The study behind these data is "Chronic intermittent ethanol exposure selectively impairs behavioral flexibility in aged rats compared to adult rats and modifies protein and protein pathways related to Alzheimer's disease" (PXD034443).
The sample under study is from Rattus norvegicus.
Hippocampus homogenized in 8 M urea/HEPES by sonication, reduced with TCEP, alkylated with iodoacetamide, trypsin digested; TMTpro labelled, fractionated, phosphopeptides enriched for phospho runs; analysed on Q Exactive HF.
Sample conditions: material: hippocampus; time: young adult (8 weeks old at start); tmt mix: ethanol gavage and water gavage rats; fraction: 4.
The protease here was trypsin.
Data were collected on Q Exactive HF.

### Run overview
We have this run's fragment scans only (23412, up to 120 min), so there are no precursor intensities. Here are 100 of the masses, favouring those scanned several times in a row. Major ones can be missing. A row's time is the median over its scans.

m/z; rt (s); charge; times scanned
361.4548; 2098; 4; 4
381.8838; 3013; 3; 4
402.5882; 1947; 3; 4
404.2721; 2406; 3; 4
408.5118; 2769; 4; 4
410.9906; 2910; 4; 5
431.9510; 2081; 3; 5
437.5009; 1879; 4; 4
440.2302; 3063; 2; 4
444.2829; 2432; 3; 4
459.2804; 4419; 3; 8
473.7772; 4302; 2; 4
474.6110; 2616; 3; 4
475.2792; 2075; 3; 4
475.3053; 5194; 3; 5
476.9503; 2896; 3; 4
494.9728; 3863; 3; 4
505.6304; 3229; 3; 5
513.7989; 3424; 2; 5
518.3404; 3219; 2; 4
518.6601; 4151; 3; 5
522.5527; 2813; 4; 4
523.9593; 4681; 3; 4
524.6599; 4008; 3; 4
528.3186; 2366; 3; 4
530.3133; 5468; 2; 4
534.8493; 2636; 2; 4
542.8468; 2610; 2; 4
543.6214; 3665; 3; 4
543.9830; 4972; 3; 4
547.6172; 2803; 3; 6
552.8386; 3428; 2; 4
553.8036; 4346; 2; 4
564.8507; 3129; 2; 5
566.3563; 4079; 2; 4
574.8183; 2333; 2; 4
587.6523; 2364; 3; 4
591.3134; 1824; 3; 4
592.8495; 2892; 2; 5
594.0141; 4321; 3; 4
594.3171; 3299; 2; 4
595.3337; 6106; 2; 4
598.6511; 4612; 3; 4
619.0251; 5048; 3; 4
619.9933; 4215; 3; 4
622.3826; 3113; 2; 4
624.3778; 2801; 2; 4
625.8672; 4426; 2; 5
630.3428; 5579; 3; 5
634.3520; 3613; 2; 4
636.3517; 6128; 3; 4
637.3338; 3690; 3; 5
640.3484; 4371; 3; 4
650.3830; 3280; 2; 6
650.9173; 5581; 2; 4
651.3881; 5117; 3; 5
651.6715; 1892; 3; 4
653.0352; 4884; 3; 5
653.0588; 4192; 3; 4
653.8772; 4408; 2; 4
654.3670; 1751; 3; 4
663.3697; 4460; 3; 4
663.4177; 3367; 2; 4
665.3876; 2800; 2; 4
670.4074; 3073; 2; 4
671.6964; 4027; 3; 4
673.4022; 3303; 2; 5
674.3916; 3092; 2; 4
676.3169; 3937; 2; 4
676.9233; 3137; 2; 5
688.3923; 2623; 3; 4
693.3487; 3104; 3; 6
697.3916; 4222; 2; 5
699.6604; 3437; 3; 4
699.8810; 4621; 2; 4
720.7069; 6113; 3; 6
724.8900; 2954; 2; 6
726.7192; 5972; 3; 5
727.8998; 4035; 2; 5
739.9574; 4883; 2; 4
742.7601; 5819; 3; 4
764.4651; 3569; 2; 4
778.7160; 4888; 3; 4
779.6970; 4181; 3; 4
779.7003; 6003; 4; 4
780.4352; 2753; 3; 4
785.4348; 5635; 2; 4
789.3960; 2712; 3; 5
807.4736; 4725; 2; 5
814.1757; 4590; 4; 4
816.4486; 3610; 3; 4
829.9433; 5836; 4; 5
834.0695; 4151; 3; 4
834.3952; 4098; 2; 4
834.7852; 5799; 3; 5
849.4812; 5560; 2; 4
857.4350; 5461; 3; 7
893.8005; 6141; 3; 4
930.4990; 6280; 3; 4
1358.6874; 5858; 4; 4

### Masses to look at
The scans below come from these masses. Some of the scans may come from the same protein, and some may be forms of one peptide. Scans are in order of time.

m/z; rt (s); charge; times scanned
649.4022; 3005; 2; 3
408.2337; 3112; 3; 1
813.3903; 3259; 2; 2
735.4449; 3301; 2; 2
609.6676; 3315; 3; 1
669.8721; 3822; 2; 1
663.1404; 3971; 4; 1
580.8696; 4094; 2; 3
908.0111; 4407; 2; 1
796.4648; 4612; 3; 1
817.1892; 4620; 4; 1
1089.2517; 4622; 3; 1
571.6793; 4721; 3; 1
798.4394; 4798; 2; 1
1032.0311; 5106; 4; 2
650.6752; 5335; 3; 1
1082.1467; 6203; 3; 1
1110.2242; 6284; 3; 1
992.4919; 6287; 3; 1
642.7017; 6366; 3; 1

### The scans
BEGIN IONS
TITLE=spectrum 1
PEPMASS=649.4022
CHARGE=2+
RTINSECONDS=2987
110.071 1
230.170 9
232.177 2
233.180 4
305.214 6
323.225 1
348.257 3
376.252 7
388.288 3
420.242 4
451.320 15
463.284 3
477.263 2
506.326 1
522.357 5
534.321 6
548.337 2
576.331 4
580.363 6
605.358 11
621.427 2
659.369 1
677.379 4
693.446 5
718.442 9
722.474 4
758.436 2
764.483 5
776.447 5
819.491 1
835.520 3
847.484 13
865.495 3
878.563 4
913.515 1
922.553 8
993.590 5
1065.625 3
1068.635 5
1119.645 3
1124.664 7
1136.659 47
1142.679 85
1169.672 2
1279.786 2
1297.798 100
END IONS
Candidates: {"(+304.21)-ASAALEK(+304.21)": 0.95}
From: RAB7A interacting MON1-CCZ1 complex subunit 1 (Rimoc1, A0A0G2JVL5)
Marked peaks: 1297.80 precursor | 451.32 y1 | 847.48 b6 | 605.36 b4 | 718.44 b5 | 922.55 y6 | 376.25 b1 | 305.21 cleaved tag | 580.36 y2 | 534.32 b3 | 693.45 y3 | 764.48 y4 | 835.52 y5 | 463.28 b2 | 348.26 a1 | 819.49 a6 | 506.33 a3

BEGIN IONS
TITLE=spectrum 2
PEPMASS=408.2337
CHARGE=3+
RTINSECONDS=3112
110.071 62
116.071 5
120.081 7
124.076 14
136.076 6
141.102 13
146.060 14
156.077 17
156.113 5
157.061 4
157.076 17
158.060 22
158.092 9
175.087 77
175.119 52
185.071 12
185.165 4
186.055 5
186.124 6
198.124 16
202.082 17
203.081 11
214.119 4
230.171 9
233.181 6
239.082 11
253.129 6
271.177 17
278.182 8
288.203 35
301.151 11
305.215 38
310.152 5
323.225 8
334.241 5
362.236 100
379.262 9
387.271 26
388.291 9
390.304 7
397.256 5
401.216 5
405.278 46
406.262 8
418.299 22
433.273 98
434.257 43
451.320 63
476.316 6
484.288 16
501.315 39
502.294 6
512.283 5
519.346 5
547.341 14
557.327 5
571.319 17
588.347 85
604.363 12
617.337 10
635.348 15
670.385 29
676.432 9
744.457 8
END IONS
Candidates: {"(+304.21)-GAW(+15.99)SNVLR": 0.90}
From: ADP/ATP translocase 1 (Slc25a4, Q05962) (or a close relative)
Marked peaks: 362.24 b1 | 433.27 b2 | 588.35 y5 | 175.12 y1 | 405.28 a2 | 501.32 y4 | 305.22 cleaved tag | 288.20 y2 | 387.27 y3 | 202.08 int(SN) | 571.32 y5-NH3 | 271.18 y2-NH3 | 484.29 y4-NH3 | 635.35 b3 | 301.15 int(SNV) | 617.34 b3-H2O | 158.09 y1-NH3 | 186.12 int(NV-CO) | 334.24 a1 | 214.12 int(NV)

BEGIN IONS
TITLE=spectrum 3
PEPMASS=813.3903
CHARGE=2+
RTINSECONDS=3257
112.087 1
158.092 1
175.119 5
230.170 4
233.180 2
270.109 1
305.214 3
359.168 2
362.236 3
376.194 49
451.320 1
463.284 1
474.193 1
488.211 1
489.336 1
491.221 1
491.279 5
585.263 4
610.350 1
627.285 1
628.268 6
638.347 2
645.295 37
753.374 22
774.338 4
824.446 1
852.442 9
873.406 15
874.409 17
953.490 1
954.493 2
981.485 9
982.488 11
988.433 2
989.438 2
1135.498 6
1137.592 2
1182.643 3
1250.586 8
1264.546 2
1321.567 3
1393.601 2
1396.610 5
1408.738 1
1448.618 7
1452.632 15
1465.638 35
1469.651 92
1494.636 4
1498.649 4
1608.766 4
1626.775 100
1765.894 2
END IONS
Candidates: {"(+304.21)-GEFDVEPGDGGSR": 0.99}
From: Adenylate cyclase type 3 (Adcy3, P21932)
Marked peaks: 376.19 y4 | 645.30 y7 | 753.37 b4 | 873.41 y9 | 982.49 b6 M+1 | 981.49 b6 | 852.44 b5 | 1250.59 b9 | 628.27 y7-NH3 | 1135.50 y11 | 175.12 y1 | 491.28 b2 | 774.34 y8 | 305.21 cleaved tag | 362.24 b1 | 638.35 b3 | 359.17 y4-NH3 | 1264.55 y12 | 989.44 y10 M+1 | 988.43 y10 | 491.22 y5 | 610.35 a3 | 270.11 int(PGD) | 158.09 y1-NH3 | 953.49 a6 | 474.19 y5-NH3 | 824.45 a5 | 463.28 a2 | 112.09 imm R-NH3 | 627.29 y7-H2O

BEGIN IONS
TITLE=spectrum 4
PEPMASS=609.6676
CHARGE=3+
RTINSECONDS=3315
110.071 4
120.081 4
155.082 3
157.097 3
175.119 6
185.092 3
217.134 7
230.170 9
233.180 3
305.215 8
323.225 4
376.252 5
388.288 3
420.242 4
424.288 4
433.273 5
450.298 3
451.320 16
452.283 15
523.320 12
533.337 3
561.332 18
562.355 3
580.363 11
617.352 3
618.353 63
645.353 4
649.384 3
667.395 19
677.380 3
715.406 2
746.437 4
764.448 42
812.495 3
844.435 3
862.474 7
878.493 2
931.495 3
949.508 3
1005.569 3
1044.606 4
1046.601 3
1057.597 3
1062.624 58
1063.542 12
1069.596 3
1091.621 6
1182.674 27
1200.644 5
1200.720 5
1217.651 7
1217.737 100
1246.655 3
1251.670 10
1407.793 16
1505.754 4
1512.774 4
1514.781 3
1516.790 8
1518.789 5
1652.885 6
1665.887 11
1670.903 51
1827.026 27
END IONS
Candidates: {"(+304.21)-AGQGPFSNPSEK(+304.21)": 0.99}
From: Striated muscle-specific serine/threonine-protein kinase (Speg, Q63638)
Marked peaks: 618.35 b4 | 764.45 y4 | 667.40 y3 | 561.33 b3 | 451.32 y1 | 1063.54 b8 | 580.36 y2 | 305.22 cleaved tag | 862.47 b6 | 433.27 b2 | 376.25 b1 | 746.44 y4-H2O | 120.08 imm F | 949.51 b7 | 562.36 y2-H2O | 533.34 a3 | 649.38 y3-H2O | 931.50 b7-H2O | 715.41 b5 | 878.49 y5

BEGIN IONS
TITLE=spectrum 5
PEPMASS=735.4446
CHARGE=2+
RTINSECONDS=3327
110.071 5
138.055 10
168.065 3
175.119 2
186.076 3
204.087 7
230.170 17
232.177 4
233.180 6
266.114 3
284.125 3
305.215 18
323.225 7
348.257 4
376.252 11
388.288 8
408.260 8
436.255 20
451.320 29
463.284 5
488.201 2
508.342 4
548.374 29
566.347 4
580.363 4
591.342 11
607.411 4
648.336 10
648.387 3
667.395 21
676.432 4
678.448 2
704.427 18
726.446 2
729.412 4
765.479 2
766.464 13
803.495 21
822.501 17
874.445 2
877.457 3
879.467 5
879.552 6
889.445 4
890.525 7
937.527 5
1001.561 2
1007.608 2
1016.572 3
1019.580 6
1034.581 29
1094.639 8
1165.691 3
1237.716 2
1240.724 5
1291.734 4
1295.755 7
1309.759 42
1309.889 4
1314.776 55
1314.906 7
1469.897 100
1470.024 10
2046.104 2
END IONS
Candidates: {"(+304.21)-ASQLVSEK(+304.21)": 0.99}
From: Endophilin-A2 (Sh3gl1, O35964)
Marked peaks: 451.32 y1 | 803.50 b5 | 667.40 y3 | 704.43 b4 | 305.22 cleaved tag | 766.46 y4 | 591.34 b3 | 376.25 b1 | 1094.64 y7 | 890.53 b6 | 879.55 y5 | 463.28 b2 | 348.26 a1 | 580.36 y2 | 676.43 a4 | 726.45 precursor-H2O 2+ | 1001.56 b7-H2O | 1007.61 y6

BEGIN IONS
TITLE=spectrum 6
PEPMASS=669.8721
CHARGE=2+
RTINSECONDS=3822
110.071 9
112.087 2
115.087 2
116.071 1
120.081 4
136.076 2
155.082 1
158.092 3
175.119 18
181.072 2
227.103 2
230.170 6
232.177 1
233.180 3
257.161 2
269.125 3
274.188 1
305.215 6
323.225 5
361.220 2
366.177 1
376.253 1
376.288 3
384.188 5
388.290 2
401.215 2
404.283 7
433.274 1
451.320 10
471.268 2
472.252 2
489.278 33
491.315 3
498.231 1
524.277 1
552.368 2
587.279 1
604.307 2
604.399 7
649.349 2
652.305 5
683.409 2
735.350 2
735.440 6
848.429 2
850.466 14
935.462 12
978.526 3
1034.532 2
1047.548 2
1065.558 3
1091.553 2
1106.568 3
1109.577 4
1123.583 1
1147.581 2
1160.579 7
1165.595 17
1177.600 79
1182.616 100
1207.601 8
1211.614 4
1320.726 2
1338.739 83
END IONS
Candidates: {"(+304.21)-VSLMDQSVR": 0.99}
From: Striated muscle-specific serine/threonine-protein kinase (Speg, Q63638)
Marked peaks: 1338.74 precursor | 489.28 y4 | 175.12 y1 | 850.47 b5 | 935.46 y8 | 404.28 b1 | 604.40 b3 | 305.22 cleaved tag | 735.44 b4 | 376.29 a1 | 158.09 y1-NH3 | 978.53 b6 | 1065.56 b7 | 491.32 b2 | 1047.55 b7-H2O | 257.16 y2-NH3 | 471.27 y4-H2O | 472.25 y4-NH3 | 361.22 y3 | 735.35 y6 | 604.31 y5 | 848.43 y7 | 112.09 imm R-NH3 | 587.28 y5-NH3 | 274.19 y2

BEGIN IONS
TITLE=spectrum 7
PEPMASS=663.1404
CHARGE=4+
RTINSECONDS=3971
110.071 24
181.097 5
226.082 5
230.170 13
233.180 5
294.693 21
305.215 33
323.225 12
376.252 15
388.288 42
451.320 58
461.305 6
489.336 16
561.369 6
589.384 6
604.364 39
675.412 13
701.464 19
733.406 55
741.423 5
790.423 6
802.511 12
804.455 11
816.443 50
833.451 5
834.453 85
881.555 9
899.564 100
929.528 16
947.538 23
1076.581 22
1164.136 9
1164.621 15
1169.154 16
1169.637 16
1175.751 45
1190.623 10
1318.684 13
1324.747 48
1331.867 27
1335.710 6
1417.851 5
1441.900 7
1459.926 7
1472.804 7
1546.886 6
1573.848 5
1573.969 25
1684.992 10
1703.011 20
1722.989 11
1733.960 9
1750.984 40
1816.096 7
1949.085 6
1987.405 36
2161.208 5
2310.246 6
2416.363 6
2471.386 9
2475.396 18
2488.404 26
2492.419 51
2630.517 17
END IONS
Candidates: {"(+304.21)-ALDETLENQK(+304.21)PTLHK(+304.21)": 0.99}
From: Utrophin (Utrn, G3V7L1)
Marked peaks: 899.56 y5 | 834.45 b5 | 451.32 y1 | 733.41 b4 | 816.44 b5-H2O | 1750.98 b10 | 604.36 b3 | 305.22 cleaved tag | 1331.87 y6 | 1573.97 y8 | 110.07 imm H | 947.54 b6 | 1076.58 b7 | 294.69 y2 2+ | 1703.01 y9 | 701.46 y3 | 929.53 b6-H2O | 489.34 b2 | 376.25 b1 | 675.41 int(NQK(+304.21)) | 1318.68 b9 | 802.51 y4 | 804.46 int(ENQK(+304.21)) | 1722.99 a10 | 1684.99 y9-H2O | 1190.62 b8 | 1733.96 b10-NH3 | 881.56 y5-H2O | 1459.93 y7 | 1816.10 y10 | 1949.09 b12 | 561.37 int(QK(+304.21)) | 2161.21 y13

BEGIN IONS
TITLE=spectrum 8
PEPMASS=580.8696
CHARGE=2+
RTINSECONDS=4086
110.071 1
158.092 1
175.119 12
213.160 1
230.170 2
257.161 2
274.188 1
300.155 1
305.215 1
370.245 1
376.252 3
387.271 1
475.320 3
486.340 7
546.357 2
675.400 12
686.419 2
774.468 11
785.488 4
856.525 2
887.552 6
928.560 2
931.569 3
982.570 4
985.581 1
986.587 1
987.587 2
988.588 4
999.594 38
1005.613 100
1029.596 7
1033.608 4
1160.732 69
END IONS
Candidates: {"(+304.21)-AVAEVLVR": 0.99}
From: Endophilin-A2 (Sh3gl1, O35964)
Marked peaks: 1160.73 precursor | 675.40 b4 | 175.12 y1 | 774.47 b5 | 486.34 y4 | 887.55 b6 | 785.49 y7 | 376.25 b1 | 475.32 b2 | 686.42 y6 | 546.36 b3 | 257.16 y2-NH3 | 158.09 y1-NH3 | 300.16 int(VAE) | 305.22 cleaved tag | 274.19 y2 | 387.27 y3 | 370.25 y3-NH3

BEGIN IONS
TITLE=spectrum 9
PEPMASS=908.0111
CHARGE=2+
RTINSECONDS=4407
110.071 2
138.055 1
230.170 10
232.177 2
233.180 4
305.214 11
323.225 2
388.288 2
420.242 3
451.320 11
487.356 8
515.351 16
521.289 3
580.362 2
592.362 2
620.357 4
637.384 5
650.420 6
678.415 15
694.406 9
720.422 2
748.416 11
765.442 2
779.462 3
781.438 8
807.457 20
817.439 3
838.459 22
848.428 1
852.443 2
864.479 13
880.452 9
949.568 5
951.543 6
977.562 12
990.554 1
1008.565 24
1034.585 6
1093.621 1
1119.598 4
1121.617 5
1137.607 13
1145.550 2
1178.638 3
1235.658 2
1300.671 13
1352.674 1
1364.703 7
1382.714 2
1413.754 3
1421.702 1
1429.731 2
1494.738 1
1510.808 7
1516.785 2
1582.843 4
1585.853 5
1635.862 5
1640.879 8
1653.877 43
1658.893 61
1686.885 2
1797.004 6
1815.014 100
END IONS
Candidates: {"(+304.21)-PLYEGLGSGGEK(+304.21)": 0.99}
From: Actin related protein 10 (Actr10, A0A8I6A8R4)
Marked peaks: 1815.01 precursor | 1008.57 y8 | 838.46 y6 | 807.46 b4 | 515.35 b2 | 678.42 b3 | 1137.61 y9 | 1300.67 y10 | 864.48 b5 | 977.56 b6 | 305.21 cleaved tag | 451.32 y1 | 694.41 y4 | 781.44 y5 | 487.36 a2 | 1364.70 b11 | 1034.59 b7 | 650.42 a3 | 951.54 y7 | 637.38 y3 | 949.57 a6 | 1121.62 b8 | 620.36 y3-NH3 | 1119.60 y9-H2O | 779.46 a4 | 1178.64 b9 | 1413.75 y11 | 580.36 y2 | 1235.66 b10 | 1093.62 a8 | 990.55 y8-H2O

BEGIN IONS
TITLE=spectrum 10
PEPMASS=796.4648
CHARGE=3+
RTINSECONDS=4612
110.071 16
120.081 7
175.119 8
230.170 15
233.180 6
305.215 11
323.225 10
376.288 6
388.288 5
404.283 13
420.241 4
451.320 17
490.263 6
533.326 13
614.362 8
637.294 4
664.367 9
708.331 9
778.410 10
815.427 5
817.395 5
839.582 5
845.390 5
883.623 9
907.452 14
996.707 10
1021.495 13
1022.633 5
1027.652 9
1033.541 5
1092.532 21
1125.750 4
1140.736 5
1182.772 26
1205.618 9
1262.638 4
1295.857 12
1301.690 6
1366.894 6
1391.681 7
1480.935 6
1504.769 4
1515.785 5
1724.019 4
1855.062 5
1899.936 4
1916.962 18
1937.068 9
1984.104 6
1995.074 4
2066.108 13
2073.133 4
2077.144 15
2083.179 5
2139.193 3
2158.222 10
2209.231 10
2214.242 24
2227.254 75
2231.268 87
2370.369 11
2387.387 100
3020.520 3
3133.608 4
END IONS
Candidates: {"(+304.21)-VEMNENALGELK(+304.21)K(+304.21)": 0.99}
From: Ectopic P-granules 5 autophagy tethering factor (Epg5, A0A0G2JZ84)
Marked peaks: 2387.39 precursor | 1182.77 y5 | 1092.53 b7 | 451.32 y1 | 907.45 b5 | 1021.50 b6 | 404.28 b1 | 533.33 b2 | 1295.86 y6 | 305.22 cleaved tag | 996.71 y3 | 778.41 b4 | 883.62 y2 | 664.37 b3 | 1937.07 b12 | 1205.62 b8 | 1391.68 b10 | 1480.94 y8 | 1984.10 y12 | 1366.89 y7 | 376.29 a1 | 1855.06 y11 | 1125.75 y4 | 1724.02 y10 | 1504.77 b11 | 1262.64 b9

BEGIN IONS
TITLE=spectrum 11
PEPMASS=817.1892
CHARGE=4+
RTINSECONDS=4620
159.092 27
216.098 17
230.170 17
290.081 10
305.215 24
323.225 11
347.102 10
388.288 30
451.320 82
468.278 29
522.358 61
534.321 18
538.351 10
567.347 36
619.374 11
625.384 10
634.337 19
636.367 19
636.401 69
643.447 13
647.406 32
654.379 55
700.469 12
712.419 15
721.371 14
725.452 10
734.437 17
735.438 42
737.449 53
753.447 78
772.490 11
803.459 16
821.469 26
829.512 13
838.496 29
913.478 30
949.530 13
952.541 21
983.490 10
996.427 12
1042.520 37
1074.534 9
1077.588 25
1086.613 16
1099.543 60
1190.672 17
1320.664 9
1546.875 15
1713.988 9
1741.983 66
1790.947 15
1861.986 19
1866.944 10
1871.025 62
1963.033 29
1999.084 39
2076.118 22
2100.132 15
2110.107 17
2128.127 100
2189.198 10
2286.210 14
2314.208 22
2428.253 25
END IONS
Candidates: {"(+304.21)-YVSVC(+57.02)EGPLK(+304.21)EQEWNTTNAK(+304.21)": 0.99}
From: RAB7A interacting MON1-CCZ1 complex subunit 1 (Rimoc1, A0A0G2JVL5)
Marked peaks: 2128.13 b13 | 451.32 y1 | 753.45 b4 | 636.40 y3 | 1741.98 b10 | 1871.03 b11 | 522.36 y2 | 1099.54 b7 | 654.38 b3 | 737.45 y4 | 735.44 b4-H2O | 1999.08 b12 | 1042.52 b6 | 567.35 b2 | 913.48 b5 | 838.50 y5 | 468.28 b1 | 159.09 imm W | 821.47 y5-NH3 | 2428.25 b15 | 305.22 cleaved tag | 2314.21 b14 | 952.54 y6 | 636.37 b3-H2O | 634.34 y8 2+ | 216.10 int(NT) | 2110.11 b13-H2O | 2100.13 a13 | 2286.21 a14 | 643.45 int(PLK(+304.21)) | 700.47 int(GPLK(+304.21)) | 619.37 y3-NH3 | 772.49 int(PLK(+304.21)E) | 725.45 a4 | 347.10 int(C(+57.02)EG) | 290.08 int(C(+57.02)E) | 1713.99 a10

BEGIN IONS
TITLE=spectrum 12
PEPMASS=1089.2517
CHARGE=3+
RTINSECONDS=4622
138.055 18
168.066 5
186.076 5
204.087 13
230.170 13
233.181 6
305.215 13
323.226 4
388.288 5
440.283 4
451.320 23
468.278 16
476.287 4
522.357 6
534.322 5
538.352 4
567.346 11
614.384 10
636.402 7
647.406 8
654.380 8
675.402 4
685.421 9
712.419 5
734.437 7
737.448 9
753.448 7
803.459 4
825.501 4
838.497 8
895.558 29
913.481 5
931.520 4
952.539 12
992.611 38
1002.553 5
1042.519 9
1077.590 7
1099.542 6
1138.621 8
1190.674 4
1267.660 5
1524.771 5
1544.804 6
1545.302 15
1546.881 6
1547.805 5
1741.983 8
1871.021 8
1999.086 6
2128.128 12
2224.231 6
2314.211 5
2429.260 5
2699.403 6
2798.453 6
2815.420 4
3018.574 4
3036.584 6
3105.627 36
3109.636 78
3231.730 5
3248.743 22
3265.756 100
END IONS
The same neutral mass as scan 11, in a different charge state and at about the same time. Shared peaks include that scan's b13, b14, y1, y2, y3, y4, y5 and y6.
Candidates: {"(+304.21)-YVSVC(+57.02)EGPLK(+304.21)EQEWNTTNAK(+304.21)": 0.99}
From: RAB7A interacting MON1-CCZ1 complex subunit 1 (Rimoc1, A0A0G2JVL5)
Marked peaks: 3265.76 precursor | 451.32 y1 | 468.28 b1 | 305.22 cleaved tag | 2128.13 b13 | 952.54 y6 | 567.35 b2 | 1042.52 b6 | 737.45 y4 | 1871.02 b11 | 1138.62 y7 | 1741.98 b10 | 654.38 b3 | 838.50 y5 | 636.40 y3 | 753.45 b4 | 2699.40 y18 | 522.36 y2 | 2224.23 y14 | 1999.09 b12 | 1099.54 b7 | 2798.45 y19 | 1524.77 y10 | 1267.66 y8 | 913.48 b5 | 2314.21 b14 | 2815.42 b19 | 440.28 a1

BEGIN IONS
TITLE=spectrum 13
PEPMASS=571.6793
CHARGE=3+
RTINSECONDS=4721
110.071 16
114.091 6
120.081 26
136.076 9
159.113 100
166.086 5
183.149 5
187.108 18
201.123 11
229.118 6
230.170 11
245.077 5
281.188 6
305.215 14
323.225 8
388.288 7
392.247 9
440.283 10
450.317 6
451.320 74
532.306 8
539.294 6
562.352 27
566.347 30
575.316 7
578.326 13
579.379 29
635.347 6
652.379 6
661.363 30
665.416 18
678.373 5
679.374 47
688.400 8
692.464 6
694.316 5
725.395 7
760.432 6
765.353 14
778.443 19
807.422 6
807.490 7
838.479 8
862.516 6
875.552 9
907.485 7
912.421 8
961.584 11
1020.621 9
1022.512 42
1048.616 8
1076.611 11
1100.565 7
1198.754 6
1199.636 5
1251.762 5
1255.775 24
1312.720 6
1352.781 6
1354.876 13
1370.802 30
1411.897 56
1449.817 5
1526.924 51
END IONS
Candidates: {"SVDGPIRLPIVDK(+304.21)": 0.99}
From: G1 to S phase transition 1 (Gspt1, M0RC00)
Marked peaks: 159.11 a2 | 451.32 y1 | 1411.90 y10 | 1526.92 y11 | 566.35 y2 | 187.11 b2 | 665.42 y3 | 305.22 cleaved tag | 1354.88 y9 | 875.55 y5 | 1020.62 a10 | 1048.62 b10 | 838.48 b8 | 725.40 b7

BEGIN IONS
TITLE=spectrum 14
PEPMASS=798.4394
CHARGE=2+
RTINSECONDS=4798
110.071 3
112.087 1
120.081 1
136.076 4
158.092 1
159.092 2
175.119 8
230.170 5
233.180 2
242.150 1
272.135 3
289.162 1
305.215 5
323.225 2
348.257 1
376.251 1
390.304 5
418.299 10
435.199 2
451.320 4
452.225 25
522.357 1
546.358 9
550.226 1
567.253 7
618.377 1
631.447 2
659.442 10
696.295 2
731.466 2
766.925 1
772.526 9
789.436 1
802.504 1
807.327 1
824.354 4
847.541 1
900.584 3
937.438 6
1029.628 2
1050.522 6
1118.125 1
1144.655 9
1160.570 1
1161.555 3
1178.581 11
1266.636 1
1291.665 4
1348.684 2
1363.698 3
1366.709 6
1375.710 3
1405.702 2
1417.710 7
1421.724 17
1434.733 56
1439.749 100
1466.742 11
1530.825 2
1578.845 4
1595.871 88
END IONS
Candidates: {"(+304.21)-LQLLQEDYNR": 0.99}
From: Rho guanine nucleotide exchange factor 12 (Arhgef12, Q5BMA6)
Marked peaks: 1595.87 precursor | 452.23 y3 | 1178.58 y9 | 418.30 b1 | 659.44 b3 | 546.36 b2 | 772.53 b4 | 1144.66 b7 | 175.12 y1 | 567.25 y4 | 937.44 y7 | 1050.52 y8 | 390.30 a1 | 305.22 cleaved tag | 824.35 y6 | 136.08 imm Y | 900.58 b5 | 1161.56 y9-NH3 | 272.14 y2-NH3 | 696.30 y5 | 1029.63 b6 | 435.20 y3-NH3 | 631.45 a3 | 158.09 y1-NH3 | 550.23 y4-NH3 | 1160.57 y9-H2O | 112.09 imm R-NH3 | 289.16 y2 | 807.33 y6-NH3 | 789.44 precursor-H2O 2+

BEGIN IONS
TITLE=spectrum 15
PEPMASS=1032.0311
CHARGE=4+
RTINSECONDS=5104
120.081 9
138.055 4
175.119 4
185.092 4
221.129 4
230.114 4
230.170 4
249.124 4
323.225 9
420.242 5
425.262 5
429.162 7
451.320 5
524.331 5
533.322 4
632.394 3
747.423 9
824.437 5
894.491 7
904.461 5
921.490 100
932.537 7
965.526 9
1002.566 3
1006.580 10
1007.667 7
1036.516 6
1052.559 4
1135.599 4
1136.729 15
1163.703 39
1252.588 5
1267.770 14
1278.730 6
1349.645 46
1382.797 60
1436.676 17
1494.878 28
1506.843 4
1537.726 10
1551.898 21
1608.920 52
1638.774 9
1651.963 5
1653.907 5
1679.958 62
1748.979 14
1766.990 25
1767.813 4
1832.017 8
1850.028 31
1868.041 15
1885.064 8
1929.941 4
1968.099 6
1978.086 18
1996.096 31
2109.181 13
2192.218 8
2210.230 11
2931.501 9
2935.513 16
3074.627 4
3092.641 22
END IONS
Candidates: {"(+304.21)-K(+304.21)GTLGAMDLGGASTQITFETTSPSEDPGNEVHLR": 0.90}
From: Ectonucleoside triphosphate diphosphohydrolase 2 (Entpd2, O35795)
Marked peaks: 921.49 y8 | 1382.80 b8 | 1349.65 y12 | 1436.68 y13 | 1136.73 b6 | 1267.77 b7 | 1537.73 y14 | 120.08 imm F | 1638.77 y15 | 429.16 int(PSED) | 1036.52 y9 | 524.33 y4 | 824.44 y7 | 425.26 y3 | 904.46 y8-NH3 | 1252.59 y11 | 175.12 y1 | 1767.81 y16

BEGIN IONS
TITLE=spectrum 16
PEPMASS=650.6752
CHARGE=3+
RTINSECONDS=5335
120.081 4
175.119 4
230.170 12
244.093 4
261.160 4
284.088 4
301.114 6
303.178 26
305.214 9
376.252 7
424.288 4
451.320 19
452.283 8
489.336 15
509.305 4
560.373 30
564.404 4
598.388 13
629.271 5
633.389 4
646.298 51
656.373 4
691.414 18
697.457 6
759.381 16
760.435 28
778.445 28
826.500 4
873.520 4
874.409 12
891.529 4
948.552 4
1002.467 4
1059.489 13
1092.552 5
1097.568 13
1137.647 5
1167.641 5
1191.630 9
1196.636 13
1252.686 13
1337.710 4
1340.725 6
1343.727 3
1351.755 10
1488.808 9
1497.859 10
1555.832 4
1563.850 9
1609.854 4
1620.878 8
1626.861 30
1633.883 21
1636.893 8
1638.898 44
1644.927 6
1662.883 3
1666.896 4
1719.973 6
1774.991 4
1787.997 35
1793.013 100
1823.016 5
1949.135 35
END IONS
Candidates: {"(+304.21)-AIAMSLGQDIPMDQR": 0.99}
From: E3 ubiquitin-protein ligase HUWE1 (Huwe1, P51593)
Marked peaks: 646.30 y5 | 560.37 b3 | 760.44 b5-H2O | 778.45 b5 | 303.18 y2 | 691.41 b4 | 759.38 y6 | 489.34 b2 | 1059.49 y9 | 874.41 y7 | 305.21 cleaved tag | 1191.63 b9 | 376.25 b1 | 301.11 int(GQD) | 629.27 y5-NH3 | 873.52 b6-H2O | 1002.47 y8 | 175.12 y1 | 891.53 b6 | 948.55 b7

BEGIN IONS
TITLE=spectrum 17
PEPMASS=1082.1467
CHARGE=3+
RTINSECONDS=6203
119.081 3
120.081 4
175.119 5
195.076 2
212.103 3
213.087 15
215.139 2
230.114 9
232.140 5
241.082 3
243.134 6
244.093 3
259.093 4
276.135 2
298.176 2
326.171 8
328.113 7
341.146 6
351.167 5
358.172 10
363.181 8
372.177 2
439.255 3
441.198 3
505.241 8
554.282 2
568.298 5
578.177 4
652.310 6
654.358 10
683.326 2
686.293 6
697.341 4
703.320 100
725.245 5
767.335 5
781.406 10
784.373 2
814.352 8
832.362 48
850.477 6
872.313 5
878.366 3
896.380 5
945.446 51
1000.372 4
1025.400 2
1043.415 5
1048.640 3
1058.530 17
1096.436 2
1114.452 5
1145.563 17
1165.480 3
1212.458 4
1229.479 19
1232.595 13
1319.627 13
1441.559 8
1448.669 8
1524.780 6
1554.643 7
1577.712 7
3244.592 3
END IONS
Candidates: not identified

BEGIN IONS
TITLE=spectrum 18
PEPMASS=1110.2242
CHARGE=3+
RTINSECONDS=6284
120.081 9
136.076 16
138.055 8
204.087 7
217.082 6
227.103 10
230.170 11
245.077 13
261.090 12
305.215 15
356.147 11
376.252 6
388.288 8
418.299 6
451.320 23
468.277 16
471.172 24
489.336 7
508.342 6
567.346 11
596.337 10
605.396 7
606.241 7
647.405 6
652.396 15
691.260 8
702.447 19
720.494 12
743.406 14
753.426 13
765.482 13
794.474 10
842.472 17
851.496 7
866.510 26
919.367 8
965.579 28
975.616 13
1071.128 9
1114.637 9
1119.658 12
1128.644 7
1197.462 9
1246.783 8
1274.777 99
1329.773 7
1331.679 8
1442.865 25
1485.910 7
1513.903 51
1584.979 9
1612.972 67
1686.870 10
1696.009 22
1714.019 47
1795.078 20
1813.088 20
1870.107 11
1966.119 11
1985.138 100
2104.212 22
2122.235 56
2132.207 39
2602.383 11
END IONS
Candidates: {"(+304.21)-YGAFVK(+304.21)PAAVTVGDFPEEDYGLDEM": 0.99}
From: Tubulin-folding cofactor B (Tbcb, Q1RP74)
Marked peaks: 1985.14 b14 | 1274.78 b6 | 1612.97 b10 | 1513.90 b9 | 1714.02 b11 | 2132.21 b15 | 1442.87 b8 | 471.17 int(PEED) | 2104.21 a15 | 1696.01 b11-H2O | 1795.08 b12-H2O | 1813.09 b12 | 842.47 b5 | 468.28 b1 | 136.08 imm Y | 305.22 cleaved tag | 743.41 b4 | 245.08 int(ED) | 261.09 y2-H2O | 1870.11 b13 | 2602.38 b19 | 356.15 int(PEE) | 227.10 int(PE) | 596.34 b3 | 1197.46 y10 | 1584.98 a10 | 120.08 imm F | 1246.78 a6 | 691.26 int(PEEDYG) | 1485.91 a9 | 217.08 int(ED-CO)

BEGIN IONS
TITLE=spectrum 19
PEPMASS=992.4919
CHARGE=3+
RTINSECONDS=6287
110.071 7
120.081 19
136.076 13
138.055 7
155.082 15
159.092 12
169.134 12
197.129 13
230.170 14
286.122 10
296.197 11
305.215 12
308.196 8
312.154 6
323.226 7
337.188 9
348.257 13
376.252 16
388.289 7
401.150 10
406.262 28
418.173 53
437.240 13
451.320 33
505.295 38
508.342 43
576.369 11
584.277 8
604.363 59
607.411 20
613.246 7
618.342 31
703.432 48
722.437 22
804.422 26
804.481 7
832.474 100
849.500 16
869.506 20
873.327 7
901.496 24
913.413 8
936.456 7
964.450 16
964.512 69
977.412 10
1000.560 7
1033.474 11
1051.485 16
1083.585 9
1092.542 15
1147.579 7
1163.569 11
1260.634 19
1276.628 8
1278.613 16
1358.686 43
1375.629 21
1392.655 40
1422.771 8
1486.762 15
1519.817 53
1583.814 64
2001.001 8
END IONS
Candidates: {"(+304.21)-TPDWC(+57.02)SLNNPPLEM(+15.99)MFDVGK(+304.21)": 0.80, "(+304.21)-TPDWC(+57.02)SLNNPPLEMM(+15.99)FDVGK(+304.21)": 0.15}
From: Actin related protein 10 (Actr10, A0A8I6A8R4)
Marked peaks (first sequence): 1583.81 y11 | 1519.82 y11-CH4SO | 508.34 y2 | 1392.66 b9 | 451.32 y1 | 618.34 b3 | 406.26 b1 | 804.42 b4 | 722.44 y4 | 1375.63 b9-NH3 | 869.51 y5 | 607.41 y3 | 120.08 imm F | 1278.61 b8 | 964.45 b5 | 1051.49 b6 | 1486.76 y10 | 437.24 int(PPLE) | 159.09 imm W | 305.22 cleaved tag | 1033.47 b6-H2O | 1083.59 y7-CH4SO | 584.28 int(PPLEM(+15.99)) | 1422.77 y10-CH4SO | 308.20 int(PPL) | 1276.63 y8 | 936.46 a5 | 1147.58 y7

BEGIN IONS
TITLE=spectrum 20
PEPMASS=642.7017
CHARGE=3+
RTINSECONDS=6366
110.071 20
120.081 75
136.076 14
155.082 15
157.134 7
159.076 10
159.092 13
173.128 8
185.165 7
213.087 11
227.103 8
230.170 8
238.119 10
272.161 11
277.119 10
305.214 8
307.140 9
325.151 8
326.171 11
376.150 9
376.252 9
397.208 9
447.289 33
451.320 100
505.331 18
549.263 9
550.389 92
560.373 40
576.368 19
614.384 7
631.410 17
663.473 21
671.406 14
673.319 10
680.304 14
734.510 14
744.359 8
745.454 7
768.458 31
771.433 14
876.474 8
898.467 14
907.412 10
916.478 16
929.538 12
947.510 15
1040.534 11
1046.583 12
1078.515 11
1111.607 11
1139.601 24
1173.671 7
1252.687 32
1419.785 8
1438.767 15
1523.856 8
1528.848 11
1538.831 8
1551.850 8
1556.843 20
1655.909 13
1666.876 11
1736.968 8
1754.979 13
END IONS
Candidates: {"TGLFTPDLAFEAIVK(+304.21)": 0.99}
From: Dynamin-2 (Dnm2, P39052)
Marked peaks: 451.32 y1 | 550.39 y2 | 120.08 imm F | 663.47 y3 | 916.48 b9 | 734.51 y4 | 898.47 b9-H2O | 272.16 b3 | 326.17 int(PDL) | 159.08 b2 | 673.32 int(PDLAFE) | 397.21 int(PDLA) | 305.21 cleaved tag

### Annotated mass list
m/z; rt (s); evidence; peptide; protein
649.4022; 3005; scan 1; (+304.21)-ASAALEK(+304.21); Rimoc1
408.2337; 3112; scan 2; (+304.21)-GAW(+15.99)SNVLR; Slc25a4 (or a close relative)
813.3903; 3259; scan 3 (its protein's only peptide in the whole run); (+304.21)-GEFDVEPGDGGSR; Adcy3 (rests on one peptide)
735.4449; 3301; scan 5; (+304.21)-ASQLVSEK(+304.21); Sh3gl1
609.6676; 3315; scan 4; (+304.21)-AGQGPFSNPSEK(+304.21); Speg
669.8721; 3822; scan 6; (+304.21)-VSLMDQSVR; Speg
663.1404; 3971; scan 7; (+304.21)-ALDETLENQK(+304.21)PTLHK(+304.21); Utrn
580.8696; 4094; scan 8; (+304.21)-AVAEVLVR; Sh3gl1
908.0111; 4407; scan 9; (+304.21)-PLYEGLGSGGEK(+304.21); Actr10
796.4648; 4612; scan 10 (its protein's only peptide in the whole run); (+304.21)-VEMNENALGELK(+304.21)K(+304.21); Epg5 (rests on one peptide)
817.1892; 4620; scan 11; (+304.21)-YVSVC(+57.02)EGPLK(+304.21)EQEWNTTNAK(+304.21); Rimoc1
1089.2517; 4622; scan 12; (+304.21)-YVSVC(+57.02)EGPLK(+304.21)EQEWNTTNAK(+304.21); Rimoc1
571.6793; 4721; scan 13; SVDGPIRLPIVDK(+304.21); Gspt1
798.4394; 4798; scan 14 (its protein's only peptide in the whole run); (+304.21)-LQLLQEDYNR; Arhgef12 (rests on one peptide)
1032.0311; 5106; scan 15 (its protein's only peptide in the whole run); (+304.21)-K(+304.21)GTLGAMDLGGASTQITFETTSPSEDPGNEVHLR; Entpd2 (rests on one peptide)
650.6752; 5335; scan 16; (+304.21)-AIAMSLGQDIPMDQR; Huwe1
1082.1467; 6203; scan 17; unlabelled; -
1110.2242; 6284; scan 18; (+304.21)-YGAFVK(+304.21)PAAVTVGDFPEEDYGLDEM; Tbcb
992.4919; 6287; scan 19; (+304.21)-TPDWC(+57.02)SLNNPPLEM(+15.99)MFDVGK(+304.21) (site uncertain); Actr10
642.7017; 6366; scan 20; TGLFTPDLAFEAIVK(+304.21); Dnm2

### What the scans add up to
- Scans 1, 11 and 12: 2 peptides of RAB7A interacting MON1-CCZ1 complex subunit 1 (Rimoc1, A0A0G2JVL5). These scans cover residues 132-138 and 356-375 of its 386 residues.
- Scans 4 and 6: 2 peptides of Striated muscle-specific serine/threonine-protein kinase (Speg, Q63638). These scans cover residues 878-886 and 2754-2765 of its 3259 residues.
- Scans 5 and 8: 2 peptides of Endophilin-A2 (Sh3gl1, O35964). These scans cover residues 13-20 and 46-53 of its 368 residues.
- Scans 9 and 19: 2 peptides of Actin related protein 10 (Actr10, A0A8I6A8R4). These scans cover residues 2-13 and 446-465 of its 479 residues.